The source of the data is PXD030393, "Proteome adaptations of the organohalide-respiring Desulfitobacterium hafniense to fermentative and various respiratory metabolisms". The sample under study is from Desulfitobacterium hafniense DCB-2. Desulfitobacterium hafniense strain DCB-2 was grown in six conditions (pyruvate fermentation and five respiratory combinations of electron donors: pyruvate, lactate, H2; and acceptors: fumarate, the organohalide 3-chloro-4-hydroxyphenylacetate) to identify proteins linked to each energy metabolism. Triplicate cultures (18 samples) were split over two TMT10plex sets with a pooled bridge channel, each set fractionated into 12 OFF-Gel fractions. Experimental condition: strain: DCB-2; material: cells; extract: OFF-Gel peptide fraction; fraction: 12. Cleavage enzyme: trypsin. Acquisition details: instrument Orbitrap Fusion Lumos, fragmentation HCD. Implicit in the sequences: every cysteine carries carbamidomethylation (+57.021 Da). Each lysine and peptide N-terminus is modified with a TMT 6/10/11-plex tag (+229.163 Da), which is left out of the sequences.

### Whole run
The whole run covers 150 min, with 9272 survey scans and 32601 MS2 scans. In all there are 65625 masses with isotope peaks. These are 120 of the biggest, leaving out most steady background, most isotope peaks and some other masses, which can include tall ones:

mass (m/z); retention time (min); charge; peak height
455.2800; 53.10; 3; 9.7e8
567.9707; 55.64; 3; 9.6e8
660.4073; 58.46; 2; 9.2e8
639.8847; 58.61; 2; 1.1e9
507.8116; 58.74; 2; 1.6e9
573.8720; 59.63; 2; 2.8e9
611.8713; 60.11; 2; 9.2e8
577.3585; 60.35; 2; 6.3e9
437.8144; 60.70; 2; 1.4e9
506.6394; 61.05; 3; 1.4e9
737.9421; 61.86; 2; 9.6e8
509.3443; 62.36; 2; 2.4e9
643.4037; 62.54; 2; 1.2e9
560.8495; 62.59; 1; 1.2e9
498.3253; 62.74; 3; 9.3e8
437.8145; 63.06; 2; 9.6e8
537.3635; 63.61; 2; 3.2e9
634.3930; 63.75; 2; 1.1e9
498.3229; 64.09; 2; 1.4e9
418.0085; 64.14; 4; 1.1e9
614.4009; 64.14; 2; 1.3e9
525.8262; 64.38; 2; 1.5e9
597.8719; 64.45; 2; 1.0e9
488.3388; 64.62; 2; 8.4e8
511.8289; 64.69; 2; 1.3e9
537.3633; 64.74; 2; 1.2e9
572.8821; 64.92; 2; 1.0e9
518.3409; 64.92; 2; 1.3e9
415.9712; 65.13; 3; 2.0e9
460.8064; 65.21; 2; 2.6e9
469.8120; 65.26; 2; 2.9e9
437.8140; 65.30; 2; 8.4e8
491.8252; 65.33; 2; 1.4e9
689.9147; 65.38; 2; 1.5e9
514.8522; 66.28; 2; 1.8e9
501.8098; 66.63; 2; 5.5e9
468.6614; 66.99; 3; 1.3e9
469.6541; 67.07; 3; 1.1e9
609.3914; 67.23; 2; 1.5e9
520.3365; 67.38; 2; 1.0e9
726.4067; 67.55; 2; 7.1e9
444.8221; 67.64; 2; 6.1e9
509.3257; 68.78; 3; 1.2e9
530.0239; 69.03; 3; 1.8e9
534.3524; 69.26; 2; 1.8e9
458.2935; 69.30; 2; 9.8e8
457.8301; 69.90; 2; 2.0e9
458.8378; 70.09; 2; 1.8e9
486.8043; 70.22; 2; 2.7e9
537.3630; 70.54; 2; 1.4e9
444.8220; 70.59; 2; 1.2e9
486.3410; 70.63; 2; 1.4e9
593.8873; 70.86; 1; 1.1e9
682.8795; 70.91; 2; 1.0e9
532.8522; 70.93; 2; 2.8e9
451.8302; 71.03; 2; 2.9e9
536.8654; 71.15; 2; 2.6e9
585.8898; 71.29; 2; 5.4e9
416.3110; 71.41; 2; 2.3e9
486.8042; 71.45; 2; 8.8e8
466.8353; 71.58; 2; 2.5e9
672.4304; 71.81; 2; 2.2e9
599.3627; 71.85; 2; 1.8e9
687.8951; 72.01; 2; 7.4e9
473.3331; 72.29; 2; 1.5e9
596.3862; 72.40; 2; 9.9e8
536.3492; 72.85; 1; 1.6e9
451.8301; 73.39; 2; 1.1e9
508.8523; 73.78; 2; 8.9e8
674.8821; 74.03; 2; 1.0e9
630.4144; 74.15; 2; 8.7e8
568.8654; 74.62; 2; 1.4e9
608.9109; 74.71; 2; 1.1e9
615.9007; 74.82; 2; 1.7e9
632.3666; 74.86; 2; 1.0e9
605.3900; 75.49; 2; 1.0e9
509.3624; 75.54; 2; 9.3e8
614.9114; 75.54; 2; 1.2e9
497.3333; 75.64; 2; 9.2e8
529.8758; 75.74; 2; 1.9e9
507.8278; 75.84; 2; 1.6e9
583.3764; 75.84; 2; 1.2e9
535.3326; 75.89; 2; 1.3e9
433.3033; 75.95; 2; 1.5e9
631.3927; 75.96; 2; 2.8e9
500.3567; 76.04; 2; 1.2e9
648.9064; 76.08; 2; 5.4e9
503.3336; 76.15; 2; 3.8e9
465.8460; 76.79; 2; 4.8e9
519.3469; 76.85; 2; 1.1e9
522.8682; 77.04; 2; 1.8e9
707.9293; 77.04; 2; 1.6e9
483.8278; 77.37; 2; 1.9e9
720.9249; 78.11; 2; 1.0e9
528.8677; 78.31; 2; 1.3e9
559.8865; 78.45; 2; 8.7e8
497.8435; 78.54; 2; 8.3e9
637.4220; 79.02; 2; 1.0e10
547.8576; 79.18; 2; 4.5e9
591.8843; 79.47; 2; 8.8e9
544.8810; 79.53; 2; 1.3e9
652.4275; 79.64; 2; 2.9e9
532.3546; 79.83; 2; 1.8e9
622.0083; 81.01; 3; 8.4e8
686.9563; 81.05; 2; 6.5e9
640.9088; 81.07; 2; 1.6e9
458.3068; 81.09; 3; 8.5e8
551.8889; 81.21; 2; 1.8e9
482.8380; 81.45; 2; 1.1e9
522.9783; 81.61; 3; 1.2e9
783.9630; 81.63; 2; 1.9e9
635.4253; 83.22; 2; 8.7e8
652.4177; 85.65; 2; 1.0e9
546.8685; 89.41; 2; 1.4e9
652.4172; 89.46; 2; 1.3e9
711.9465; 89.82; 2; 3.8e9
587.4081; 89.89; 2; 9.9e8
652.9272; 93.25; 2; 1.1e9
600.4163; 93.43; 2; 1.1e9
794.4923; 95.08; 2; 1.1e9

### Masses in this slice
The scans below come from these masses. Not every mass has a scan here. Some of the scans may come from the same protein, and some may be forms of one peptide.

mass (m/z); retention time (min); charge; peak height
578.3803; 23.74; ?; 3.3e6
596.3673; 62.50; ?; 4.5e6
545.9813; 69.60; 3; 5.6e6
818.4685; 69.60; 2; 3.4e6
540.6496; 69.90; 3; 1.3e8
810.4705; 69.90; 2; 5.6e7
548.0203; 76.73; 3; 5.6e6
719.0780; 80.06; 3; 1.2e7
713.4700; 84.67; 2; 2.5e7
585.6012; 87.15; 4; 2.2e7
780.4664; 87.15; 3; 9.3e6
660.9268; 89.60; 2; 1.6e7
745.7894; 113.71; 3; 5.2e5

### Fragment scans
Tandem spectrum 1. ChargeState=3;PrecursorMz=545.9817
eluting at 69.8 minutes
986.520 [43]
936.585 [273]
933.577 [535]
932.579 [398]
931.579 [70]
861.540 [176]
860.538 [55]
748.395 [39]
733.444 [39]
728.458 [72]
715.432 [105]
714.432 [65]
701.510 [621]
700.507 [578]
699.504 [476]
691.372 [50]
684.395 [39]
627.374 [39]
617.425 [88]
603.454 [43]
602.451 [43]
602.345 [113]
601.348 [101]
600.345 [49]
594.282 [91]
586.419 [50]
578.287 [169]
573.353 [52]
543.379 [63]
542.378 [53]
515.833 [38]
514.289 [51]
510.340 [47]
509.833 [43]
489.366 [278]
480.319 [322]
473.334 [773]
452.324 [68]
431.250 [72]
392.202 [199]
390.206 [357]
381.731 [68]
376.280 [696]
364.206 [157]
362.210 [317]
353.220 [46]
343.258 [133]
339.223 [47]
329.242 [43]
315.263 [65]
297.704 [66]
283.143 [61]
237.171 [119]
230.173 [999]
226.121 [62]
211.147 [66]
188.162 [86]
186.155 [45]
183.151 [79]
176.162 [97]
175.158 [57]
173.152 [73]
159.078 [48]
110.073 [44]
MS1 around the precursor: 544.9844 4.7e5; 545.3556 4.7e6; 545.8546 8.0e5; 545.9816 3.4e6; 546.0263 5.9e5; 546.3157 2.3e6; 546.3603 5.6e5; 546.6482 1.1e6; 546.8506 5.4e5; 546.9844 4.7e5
Top candidate: NSM[Dioxidation]IGTGQLPK
Match probability: 90%
Protein: Serine--tRNA ligase (serS, B8FXX3)
Ion assignments: 230.173 [cleaved tag], 237.171 [y2(2+)], 376.280 [y1], 431.250 [b2], 473.334 [y2], 586.419 [y3], 594.282 [b3]

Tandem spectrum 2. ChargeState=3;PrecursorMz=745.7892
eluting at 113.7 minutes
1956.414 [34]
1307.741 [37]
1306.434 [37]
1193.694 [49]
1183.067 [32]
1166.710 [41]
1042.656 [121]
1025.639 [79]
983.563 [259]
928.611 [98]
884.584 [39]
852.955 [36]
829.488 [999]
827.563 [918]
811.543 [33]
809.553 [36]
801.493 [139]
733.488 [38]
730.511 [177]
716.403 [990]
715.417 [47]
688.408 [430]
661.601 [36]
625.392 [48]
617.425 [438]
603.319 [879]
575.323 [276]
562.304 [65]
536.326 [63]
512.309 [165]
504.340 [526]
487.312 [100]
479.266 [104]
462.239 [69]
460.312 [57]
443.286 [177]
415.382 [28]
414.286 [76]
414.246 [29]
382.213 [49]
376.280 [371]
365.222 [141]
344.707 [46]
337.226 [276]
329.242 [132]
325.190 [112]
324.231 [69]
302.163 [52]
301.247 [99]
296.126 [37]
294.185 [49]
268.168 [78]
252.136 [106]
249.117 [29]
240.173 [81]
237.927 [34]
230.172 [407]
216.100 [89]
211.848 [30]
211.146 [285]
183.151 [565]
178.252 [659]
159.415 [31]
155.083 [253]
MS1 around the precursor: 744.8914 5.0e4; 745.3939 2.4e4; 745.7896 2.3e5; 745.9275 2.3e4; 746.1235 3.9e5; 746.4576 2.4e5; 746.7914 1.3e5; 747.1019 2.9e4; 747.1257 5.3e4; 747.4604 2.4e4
Top candidate: VNCILPGPINTPLLQK
Match probability: 99%
Protein: Short-chain dehydrogenase/reductase SDR (Dhaf_2477, B8FU91)
Ion assignments: 155.083 [PG internal], 183.151 [LP-CO internal], 211.146 [LP internal], 216.100 [NT internal], 230.172 [cleaved tag], 252.136 [PGP internal], 268.168 [LPG internal], 301.247 [a1], 324.231 [ILP internal], 325.190 [PIN internal], 329.242 [b1], 365.222 [LPGP internal], 376.280 [y1], 382.213 [GPIN internal], 414.286 [y5(2+)], 443.286 [b2], 479.266 [PGPIN internal], 487.312 [y2-NH3], 504.340 [y2], 575.323 [a3], 603.319 [b3], 617.425 [y3], 688.408 [a4], 716.403 [b4], 730.511 [y4], 801.493 [a5], 827.563 [y5], 829.488 [b5], 928.611 [y6], 983.563 [b7], 1042.656 [y7], 1193.694 [b9], 1307.741 [b10]

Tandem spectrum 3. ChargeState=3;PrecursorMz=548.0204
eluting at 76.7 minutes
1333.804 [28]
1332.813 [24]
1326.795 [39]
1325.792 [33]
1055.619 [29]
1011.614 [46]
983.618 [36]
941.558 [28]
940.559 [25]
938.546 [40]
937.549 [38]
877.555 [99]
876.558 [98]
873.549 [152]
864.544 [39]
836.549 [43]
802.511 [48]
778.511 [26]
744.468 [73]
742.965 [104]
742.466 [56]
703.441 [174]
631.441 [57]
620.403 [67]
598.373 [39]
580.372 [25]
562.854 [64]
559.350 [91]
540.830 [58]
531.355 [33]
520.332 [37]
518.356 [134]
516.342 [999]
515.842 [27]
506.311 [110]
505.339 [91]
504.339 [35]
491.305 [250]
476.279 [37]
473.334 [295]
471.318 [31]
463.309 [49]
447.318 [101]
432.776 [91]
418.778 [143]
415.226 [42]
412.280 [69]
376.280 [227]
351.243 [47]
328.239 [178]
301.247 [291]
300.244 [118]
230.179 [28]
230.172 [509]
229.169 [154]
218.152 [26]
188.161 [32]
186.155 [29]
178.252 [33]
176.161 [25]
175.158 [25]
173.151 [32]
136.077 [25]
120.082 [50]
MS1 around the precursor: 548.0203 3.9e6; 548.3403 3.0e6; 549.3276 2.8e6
Top candidate: KGGYFLAAK
Match probability: 99%
Protein: Ribosomal RNA small subunit methyltransferase G (rsmG, Q24MA0)
Ion assignments: 120.082 [imm(F)], 136.077 [imm(Y)], 230.172 [cleaved tag], 351.243 [b3(2+)], 376.280 [y1], 432.776 [b4(2+)], 447.318 [y2], 506.311 [b5(2+)], 518.356 [y3], 562.854 [b6(2+)], 598.373 [b7(2+)], 631.441 [y4], 778.511 [y5], 836.549 [a4], 864.544 [b4], 983.618 [a5], 1011.614 [b5], 1055.619 [y8]

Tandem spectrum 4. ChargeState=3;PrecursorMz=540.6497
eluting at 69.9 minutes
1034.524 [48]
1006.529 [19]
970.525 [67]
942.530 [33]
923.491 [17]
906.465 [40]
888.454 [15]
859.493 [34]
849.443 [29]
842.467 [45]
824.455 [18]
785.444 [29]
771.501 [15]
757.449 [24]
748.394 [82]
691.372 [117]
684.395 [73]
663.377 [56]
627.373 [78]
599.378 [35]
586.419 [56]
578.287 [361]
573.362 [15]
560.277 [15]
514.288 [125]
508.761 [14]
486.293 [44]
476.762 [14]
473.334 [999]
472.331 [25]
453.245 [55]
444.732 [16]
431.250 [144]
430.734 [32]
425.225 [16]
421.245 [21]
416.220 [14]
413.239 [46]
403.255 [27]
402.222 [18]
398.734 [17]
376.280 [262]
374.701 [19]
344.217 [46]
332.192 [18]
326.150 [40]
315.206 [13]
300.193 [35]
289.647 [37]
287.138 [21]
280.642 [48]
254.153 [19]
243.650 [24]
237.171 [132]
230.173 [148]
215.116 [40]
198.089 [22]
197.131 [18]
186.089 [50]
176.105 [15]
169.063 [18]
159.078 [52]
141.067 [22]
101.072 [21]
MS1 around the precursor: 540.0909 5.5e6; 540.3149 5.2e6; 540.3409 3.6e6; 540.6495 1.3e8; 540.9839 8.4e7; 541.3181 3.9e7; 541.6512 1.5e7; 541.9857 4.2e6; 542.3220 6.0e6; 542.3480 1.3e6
Against scan 1, this peptide measures about 16.00 Da lighter. Recurring here: that scan's b2, y1, y2, y2(2+) and y3. Shifted by that mass: that scan's b3 to 578.287.
Top candidate: NSM[Oxidation]IGTGQLPK
Match probability: 99%
Protein: Serine--tRNA ligase (serS, B8FXX3)
Ion assignments: 101.072 [imm(Q)], 141.067 [GT-H2O internal], 159.078 [GT internal], 186.089 [GQ internal], 230.173 [cleaved tag], 237.171 [y2(2+)], 287.138 [TGQ internal], 344.217 [b1], 376.280 [y1], 403.255 [a2], 413.239 [b2-H2O], 431.250 [b2], 473.334 [y2], 514.288 [b3-CH4SO], 560.277 [b3-H2O], 578.287 [b3], 586.419 [y3], 627.373 [b4-CH4SO], 663.377 [a4], 684.395 [b5-CH4SO], 691.372 [b4], 748.394 [b5], 771.501 [y5], 785.444 [b6-CH4SO], 842.467 [b7-CH4SO], 849.443 [b6], 888.454 [b7-H2O], 906.465 [b7], 970.525 [b8-CH4SO], 1006.529 [a8], 1034.524 [b8]

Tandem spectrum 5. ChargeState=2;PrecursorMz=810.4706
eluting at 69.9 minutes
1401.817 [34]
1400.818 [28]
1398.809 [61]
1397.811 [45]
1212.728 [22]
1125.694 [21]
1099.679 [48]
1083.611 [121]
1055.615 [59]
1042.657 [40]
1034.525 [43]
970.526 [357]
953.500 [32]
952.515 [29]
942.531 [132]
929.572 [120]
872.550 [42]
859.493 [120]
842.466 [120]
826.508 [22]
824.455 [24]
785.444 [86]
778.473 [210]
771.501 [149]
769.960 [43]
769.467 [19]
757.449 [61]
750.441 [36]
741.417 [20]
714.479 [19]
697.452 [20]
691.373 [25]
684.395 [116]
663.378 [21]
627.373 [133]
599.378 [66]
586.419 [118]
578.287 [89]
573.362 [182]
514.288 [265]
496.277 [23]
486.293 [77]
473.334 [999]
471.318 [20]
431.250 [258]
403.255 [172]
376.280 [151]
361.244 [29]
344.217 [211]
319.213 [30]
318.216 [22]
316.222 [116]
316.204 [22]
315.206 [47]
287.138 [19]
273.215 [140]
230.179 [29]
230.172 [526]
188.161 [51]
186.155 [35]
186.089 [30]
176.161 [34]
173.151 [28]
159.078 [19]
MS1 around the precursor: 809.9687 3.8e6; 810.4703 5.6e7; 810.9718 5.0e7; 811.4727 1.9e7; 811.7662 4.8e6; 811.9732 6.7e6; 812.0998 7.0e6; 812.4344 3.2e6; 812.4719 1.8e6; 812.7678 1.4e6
The same neutral mass as scan 4, at another charge and at about the same time. Shared peaks include scan 4's b2, b3, b4, b8, y1, y2, y3 and y5.
Top candidate: NSM[Oxidation]IGTGQLPK
Match probability: 99%
Protein: Serine--tRNA ligase (serS, B8FXX3)
Ion assignments: 159.078 [GT internal], 186.089 [GQ internal], 230.172 [cleaved tag], 287.138 [TGQ internal], 316.222 [a1], 344.217 [b1], 376.280 [y1], 403.255 [a2], 431.250 [b2], 473.334 [y2], 514.288 [b3-CH4SO], 578.287 [b3], 586.419 [y3], 627.373 [b4-CH4SO], 663.378 [a4], 684.395 [b5-CH4SO], 691.373 [b4], 697.452 [y4-NH3], 714.479 [y4], 771.501 [y5], 778.473 [precursor-CH4SO(2+)], 785.444 [b6-CH4SO], 842.466 [b7-CH4SO], 872.550 [y6], 929.572 [y7], 970.526 [b8-CH4SO], 1034.525 [b8], 1042.657 [y8], 1083.611 [b9-CH4SO], 1125.694 [y9-CH4SO], 1212.728 [y10-CH4SO]

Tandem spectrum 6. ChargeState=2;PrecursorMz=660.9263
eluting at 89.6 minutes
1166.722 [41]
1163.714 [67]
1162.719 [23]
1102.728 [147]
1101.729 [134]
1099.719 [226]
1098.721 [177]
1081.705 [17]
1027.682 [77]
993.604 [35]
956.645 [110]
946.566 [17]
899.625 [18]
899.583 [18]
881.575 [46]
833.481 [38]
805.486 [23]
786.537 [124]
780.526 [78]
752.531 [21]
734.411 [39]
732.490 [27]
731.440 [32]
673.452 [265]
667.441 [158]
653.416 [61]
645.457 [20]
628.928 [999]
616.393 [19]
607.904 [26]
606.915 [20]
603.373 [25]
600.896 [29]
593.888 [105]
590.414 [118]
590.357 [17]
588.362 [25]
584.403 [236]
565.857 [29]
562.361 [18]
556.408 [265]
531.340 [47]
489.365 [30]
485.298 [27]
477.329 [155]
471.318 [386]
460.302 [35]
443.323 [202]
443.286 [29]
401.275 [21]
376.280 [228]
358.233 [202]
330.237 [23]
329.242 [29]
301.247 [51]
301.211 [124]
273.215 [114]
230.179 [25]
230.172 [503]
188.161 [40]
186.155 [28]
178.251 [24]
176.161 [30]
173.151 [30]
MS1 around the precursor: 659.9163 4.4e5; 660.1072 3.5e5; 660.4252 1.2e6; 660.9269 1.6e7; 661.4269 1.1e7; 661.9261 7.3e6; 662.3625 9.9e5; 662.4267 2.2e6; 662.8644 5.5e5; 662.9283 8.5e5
Top candidate: AGLIM[Oxidation]LTK
Match probability: 99%
Protein: Short-chain dehydrogenase/reductase SDR (Dhaf_2477, B8FU91)
Ion assignments: 230.172 [cleaved tag], 273.215 [a1], 301.211 [b1], 330.237 [a2], 358.233 [b2], 376.280 [y1], 443.323 [a3], 460.302 [y2-NH3], 471.318 [b3], 477.329 [y2], 556.408 [a4], 584.403 [b4], 590.414 [y3], 628.928 [precursor-CH4SO(2+)], 667.441 [b5-CH4SO], 673.452 [y4-CH4SO], 731.440 [b5], 780.526 [b6-CH4SO], 786.537 [y5-CH4SO], 881.575 [b7-CH4SO], 899.625 [y6-CH4SO], 956.645 [y7-CH4SO]

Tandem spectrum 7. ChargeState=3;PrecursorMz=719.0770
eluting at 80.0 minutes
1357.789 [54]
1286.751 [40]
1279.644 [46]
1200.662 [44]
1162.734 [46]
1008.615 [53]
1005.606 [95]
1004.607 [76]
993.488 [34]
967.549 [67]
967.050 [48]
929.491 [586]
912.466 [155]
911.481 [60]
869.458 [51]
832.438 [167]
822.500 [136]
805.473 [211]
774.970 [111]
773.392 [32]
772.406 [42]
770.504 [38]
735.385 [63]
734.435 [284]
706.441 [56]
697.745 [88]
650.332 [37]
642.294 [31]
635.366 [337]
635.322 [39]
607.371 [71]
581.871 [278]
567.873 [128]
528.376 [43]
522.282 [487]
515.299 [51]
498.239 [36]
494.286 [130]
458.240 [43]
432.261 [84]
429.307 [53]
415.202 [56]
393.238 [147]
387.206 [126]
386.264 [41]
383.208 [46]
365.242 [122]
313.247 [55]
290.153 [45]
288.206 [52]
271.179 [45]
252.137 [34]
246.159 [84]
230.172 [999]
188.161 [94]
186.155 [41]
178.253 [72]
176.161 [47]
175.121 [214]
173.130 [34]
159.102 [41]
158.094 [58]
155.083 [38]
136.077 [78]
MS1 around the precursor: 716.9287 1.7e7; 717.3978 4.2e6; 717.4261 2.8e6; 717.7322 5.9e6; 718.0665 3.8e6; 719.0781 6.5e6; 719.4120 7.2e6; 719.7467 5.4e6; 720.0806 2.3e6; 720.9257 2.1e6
Top candidate: YEIVAKPPGYM[Oxidation]GSIR
Match probability: 99%
Protein: PEGA domain-containing protein (Dhaf_4294, B8FUM9)
Ion assignments: 136.077 [imm(Y)], 158.094 [y1-NH3], 175.121 [y1], 230.172 [cleaved tag], 252.137 [PPG internal], 271.179 [y2-NH3], 288.206 [y2], 290.153 [y5(2+)], 365.242 [a1], 393.238 [b1], 415.202 [PPGY internal], 432.261 [y4], 494.286 [a2], 515.299 [y5-CH4SO], 522.282 [b2], 528.376 [VAK internal], 581.871 [b6(2+)], 607.371 [a3], 635.366 [b3], 697.745 [precursor-CH4SO(3+)], 706.441 [a4], 734.435 [b4], 735.385 [y7-CH4SO], 805.473 [b5], 832.438 [y8-CH4SO], 929.491 [y9-CH4SO], 993.488 [y9], 1162.734 [b6], 1286.751 [y10-CH4SO], 1357.789 [y11-CH4SO]

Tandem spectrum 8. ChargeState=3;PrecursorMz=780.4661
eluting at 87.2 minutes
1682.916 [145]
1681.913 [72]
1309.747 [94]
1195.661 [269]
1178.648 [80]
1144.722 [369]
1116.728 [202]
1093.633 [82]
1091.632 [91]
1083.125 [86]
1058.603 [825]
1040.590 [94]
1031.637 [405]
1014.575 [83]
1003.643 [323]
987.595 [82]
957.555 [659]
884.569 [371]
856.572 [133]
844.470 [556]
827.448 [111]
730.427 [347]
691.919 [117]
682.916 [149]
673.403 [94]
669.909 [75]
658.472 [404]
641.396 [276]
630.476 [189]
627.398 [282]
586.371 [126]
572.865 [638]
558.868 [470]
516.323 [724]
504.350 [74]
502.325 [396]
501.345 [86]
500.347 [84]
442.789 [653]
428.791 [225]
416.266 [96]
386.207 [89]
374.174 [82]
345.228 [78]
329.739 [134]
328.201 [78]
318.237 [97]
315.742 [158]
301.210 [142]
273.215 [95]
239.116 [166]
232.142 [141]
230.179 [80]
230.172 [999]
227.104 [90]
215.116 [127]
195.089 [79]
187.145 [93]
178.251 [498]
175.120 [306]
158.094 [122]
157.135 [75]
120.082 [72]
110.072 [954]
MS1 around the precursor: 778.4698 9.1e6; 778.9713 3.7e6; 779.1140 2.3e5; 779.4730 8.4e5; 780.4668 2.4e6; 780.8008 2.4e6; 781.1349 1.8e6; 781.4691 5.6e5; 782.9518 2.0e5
Top candidate: AKPEFLHTLNGSGLAIGR
Match probability: 99%
Protein: Serine--tRNA ligase (serS, B8FXX3)
Ion assignments: 110.072 [imm(H)], 120.082 [imm(F)], 158.094 [y1-NH3], 175.120 [y1], 215.116 [y2-NH3], 227.104 [PE internal], 230.172 [cleaved tag], 232.142 [y2], 239.116 [HT internal], 273.215 [a1], 301.210 [b1], 328.201 [y3-NH3], 329.739 [b2(2+)], 345.228 [y3], 374.174 [PEF internal], 386.207 [TLNG internal], 416.266 [y4], 442.789 [b4(2+)], 516.323 [b5(2+)], 572.865 [b6(2+)], 586.371 [y6], 630.476 [a2], 641.396 [b7(2+)], 658.472 [b2], 673.403 [y7], 682.916 [b8-H2O(2+)], 691.919 [b8(2+)], 730.427 [y8], 827.448 [y9-NH3], 844.470 [y9], 856.572 [a4], 884.569 [b4], 957.555 [y10], 1003.643 [a5], 1031.637 [b5], 1040.590 [y11-H2O], 1058.603 [y11], 1116.728 [a6], 1144.722 [b6], 1178.648 [y12-NH3], 1195.661 [y12], 1681.913 [y16], 1682.916 [y16 M+1]

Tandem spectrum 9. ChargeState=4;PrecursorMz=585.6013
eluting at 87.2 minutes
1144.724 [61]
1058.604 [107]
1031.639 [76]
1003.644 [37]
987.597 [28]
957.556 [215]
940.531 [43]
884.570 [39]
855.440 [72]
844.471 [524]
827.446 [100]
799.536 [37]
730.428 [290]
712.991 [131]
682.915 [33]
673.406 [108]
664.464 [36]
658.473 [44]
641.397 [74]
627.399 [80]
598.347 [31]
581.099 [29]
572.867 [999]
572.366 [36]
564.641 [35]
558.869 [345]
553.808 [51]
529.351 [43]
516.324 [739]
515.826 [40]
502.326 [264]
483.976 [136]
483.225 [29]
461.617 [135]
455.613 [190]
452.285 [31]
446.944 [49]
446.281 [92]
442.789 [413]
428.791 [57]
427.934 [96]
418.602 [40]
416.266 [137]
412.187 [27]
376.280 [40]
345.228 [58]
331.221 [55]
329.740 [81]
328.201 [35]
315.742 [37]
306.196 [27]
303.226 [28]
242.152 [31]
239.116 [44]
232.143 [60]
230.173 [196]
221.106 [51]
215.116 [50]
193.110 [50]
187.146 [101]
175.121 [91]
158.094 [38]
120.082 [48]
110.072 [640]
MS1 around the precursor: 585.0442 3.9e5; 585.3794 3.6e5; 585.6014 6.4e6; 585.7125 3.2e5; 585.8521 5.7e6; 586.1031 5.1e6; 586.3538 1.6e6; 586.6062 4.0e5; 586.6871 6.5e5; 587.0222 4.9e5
The same neutral mass as scan 8, in a different charge state and at about the same time. The peaks in common include that scan's y2, y3, y4, y7, y8, y9, y10 and y11.
Top candidate: AKPEFLHTLNGSGLAIGR
Match probability: 99%
Protein: Serine--tRNA ligase (serS, B8FXX3)
Ion assignments: 110.072 [imm(H)], 120.082 [imm(F)], 158.094 [y1-NH3], 175.121 [y1], 215.116 [y2-NH3], 221.106 [HT-H2O internal], 230.173 [cleaved tag], 232.143 [y2], 239.116 [HT internal], 242.152 [GLA internal], 328.201 [y3-NH3], 329.740 [b2(2+)], 345.228 [y3], 416.266 [y4], 427.934 [b7(3+)], 442.789 [b4(2+)], 461.617 [b8(3+)], 516.324 [b5(2+)], 529.351 [y5], 572.867 [b6(2+)], 581.099 [precursor-H2O(4+)], 641.397 [b7(2+)], 658.473 [b2], 673.406 [y7], 682.915 [b8-H2O(2+)], 730.428 [y8], 827.446 [y9-NH3], 844.471 [y9], 884.570 [b4], 940.531 [y10-NH3], 957.556 [y10], 1003.644 [a5], 1031.639 [b5], 1058.604 [y11], 1144.724 [b6]

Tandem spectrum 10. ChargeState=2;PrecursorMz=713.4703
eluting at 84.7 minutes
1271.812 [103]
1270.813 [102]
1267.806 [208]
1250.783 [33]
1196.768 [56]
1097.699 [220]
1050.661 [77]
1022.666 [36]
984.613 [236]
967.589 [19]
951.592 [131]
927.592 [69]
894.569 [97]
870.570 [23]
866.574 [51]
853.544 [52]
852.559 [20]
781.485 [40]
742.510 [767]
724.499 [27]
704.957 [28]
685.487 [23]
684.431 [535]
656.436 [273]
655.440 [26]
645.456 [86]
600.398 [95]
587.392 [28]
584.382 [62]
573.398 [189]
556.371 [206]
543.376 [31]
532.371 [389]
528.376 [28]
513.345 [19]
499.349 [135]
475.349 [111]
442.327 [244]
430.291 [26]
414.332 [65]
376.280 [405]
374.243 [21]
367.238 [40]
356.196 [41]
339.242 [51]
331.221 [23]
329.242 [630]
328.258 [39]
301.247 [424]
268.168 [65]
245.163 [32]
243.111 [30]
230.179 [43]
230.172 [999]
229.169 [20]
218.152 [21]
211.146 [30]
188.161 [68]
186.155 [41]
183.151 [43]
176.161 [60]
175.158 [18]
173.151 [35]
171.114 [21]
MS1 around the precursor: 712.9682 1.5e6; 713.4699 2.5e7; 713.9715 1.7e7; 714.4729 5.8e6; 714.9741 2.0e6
Top candidate: VIGGQPLGVK
Match probability: 99%
Protein: Histidine triad (HIT) protein (Dhaf_4293, B8FUM8)
Ion assignments: 171.114 [IG internal], 183.151 [PL-CO internal], 211.146 [PL internal], 230.172 [cleaved tag], 243.111 [GGQ internal], 268.168 [PLG internal], 301.247 [a1], 329.242 [b1], 356.196 [IGGQ internal], 367.238 [PLGV internal], 376.280 [y1], 414.332 [a2], 442.327 [b2], 475.349 [y2], 499.349 [b3], 528.376 [a4], 532.371 [y3], 556.371 [b4], 645.456 [y4], 656.436 [a5], 684.431 [b5], 704.957 [precursor-NH3(2+)], 742.510 [y5], 781.485 [b6], 853.544 [y6-NH3], 866.574 [a7], 870.570 [y6], 894.569 [b7], 927.592 [y7], 951.592 [b8], 967.589 [y8-NH3], 984.613 [y8], 1022.666 [a9], 1050.661 [b9], 1097.699 [y9]

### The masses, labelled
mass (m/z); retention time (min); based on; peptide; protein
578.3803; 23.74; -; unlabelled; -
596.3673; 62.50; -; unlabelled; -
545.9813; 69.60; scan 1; NSM[Dioxidation]IGTGQLPK; serS
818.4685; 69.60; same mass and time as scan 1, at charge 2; NSM[Dioxidation]IGTGQLPK; serS
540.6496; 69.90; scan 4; NSM[Oxidation]IGTGQLPK; serS
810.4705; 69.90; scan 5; NSM[Oxidation]IGTGQLPK; serS
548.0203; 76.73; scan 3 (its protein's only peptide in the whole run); KGGYFLAAK; rsmG (rests on one peptide)
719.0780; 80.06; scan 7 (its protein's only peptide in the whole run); YEIVAKPPGYM[Oxidation]GSIR; PEGA domain-containing protein (B8FUM9) (rests on one peptide)
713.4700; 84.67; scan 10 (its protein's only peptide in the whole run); VIGGQPLGVK; Histidine triad (HIT) protein (B8FUM8) (rests on one peptide)
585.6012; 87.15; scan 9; AKPEFLHTLNGSGLAIGR; serS
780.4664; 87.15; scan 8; AKPEFLHTLNGSGLAIGR; serS
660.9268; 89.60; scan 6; AGLIM[Oxidation]LTK; Short-chain dehydrogenase/reductase SDR (B8FU91)
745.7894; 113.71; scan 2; VNCILPGPINTPLLQK; Short-chain dehydrogenase/reductase SDR (B8FU91)

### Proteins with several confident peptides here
- Scans 1, 4, 5, 8 and 9: 2 peptides of Serine--tRNA ligase (serS, B8FXX3). These scans cover residues 201-211 and 372-389 of its 421 residues.
- Scans 2 and 6: 2 peptides of Short-chain dehydrogenase/reductase SDR (Dhaf_2477, B8FU91). These scans cover residues 141-148 and 161-176 of its 236 residues.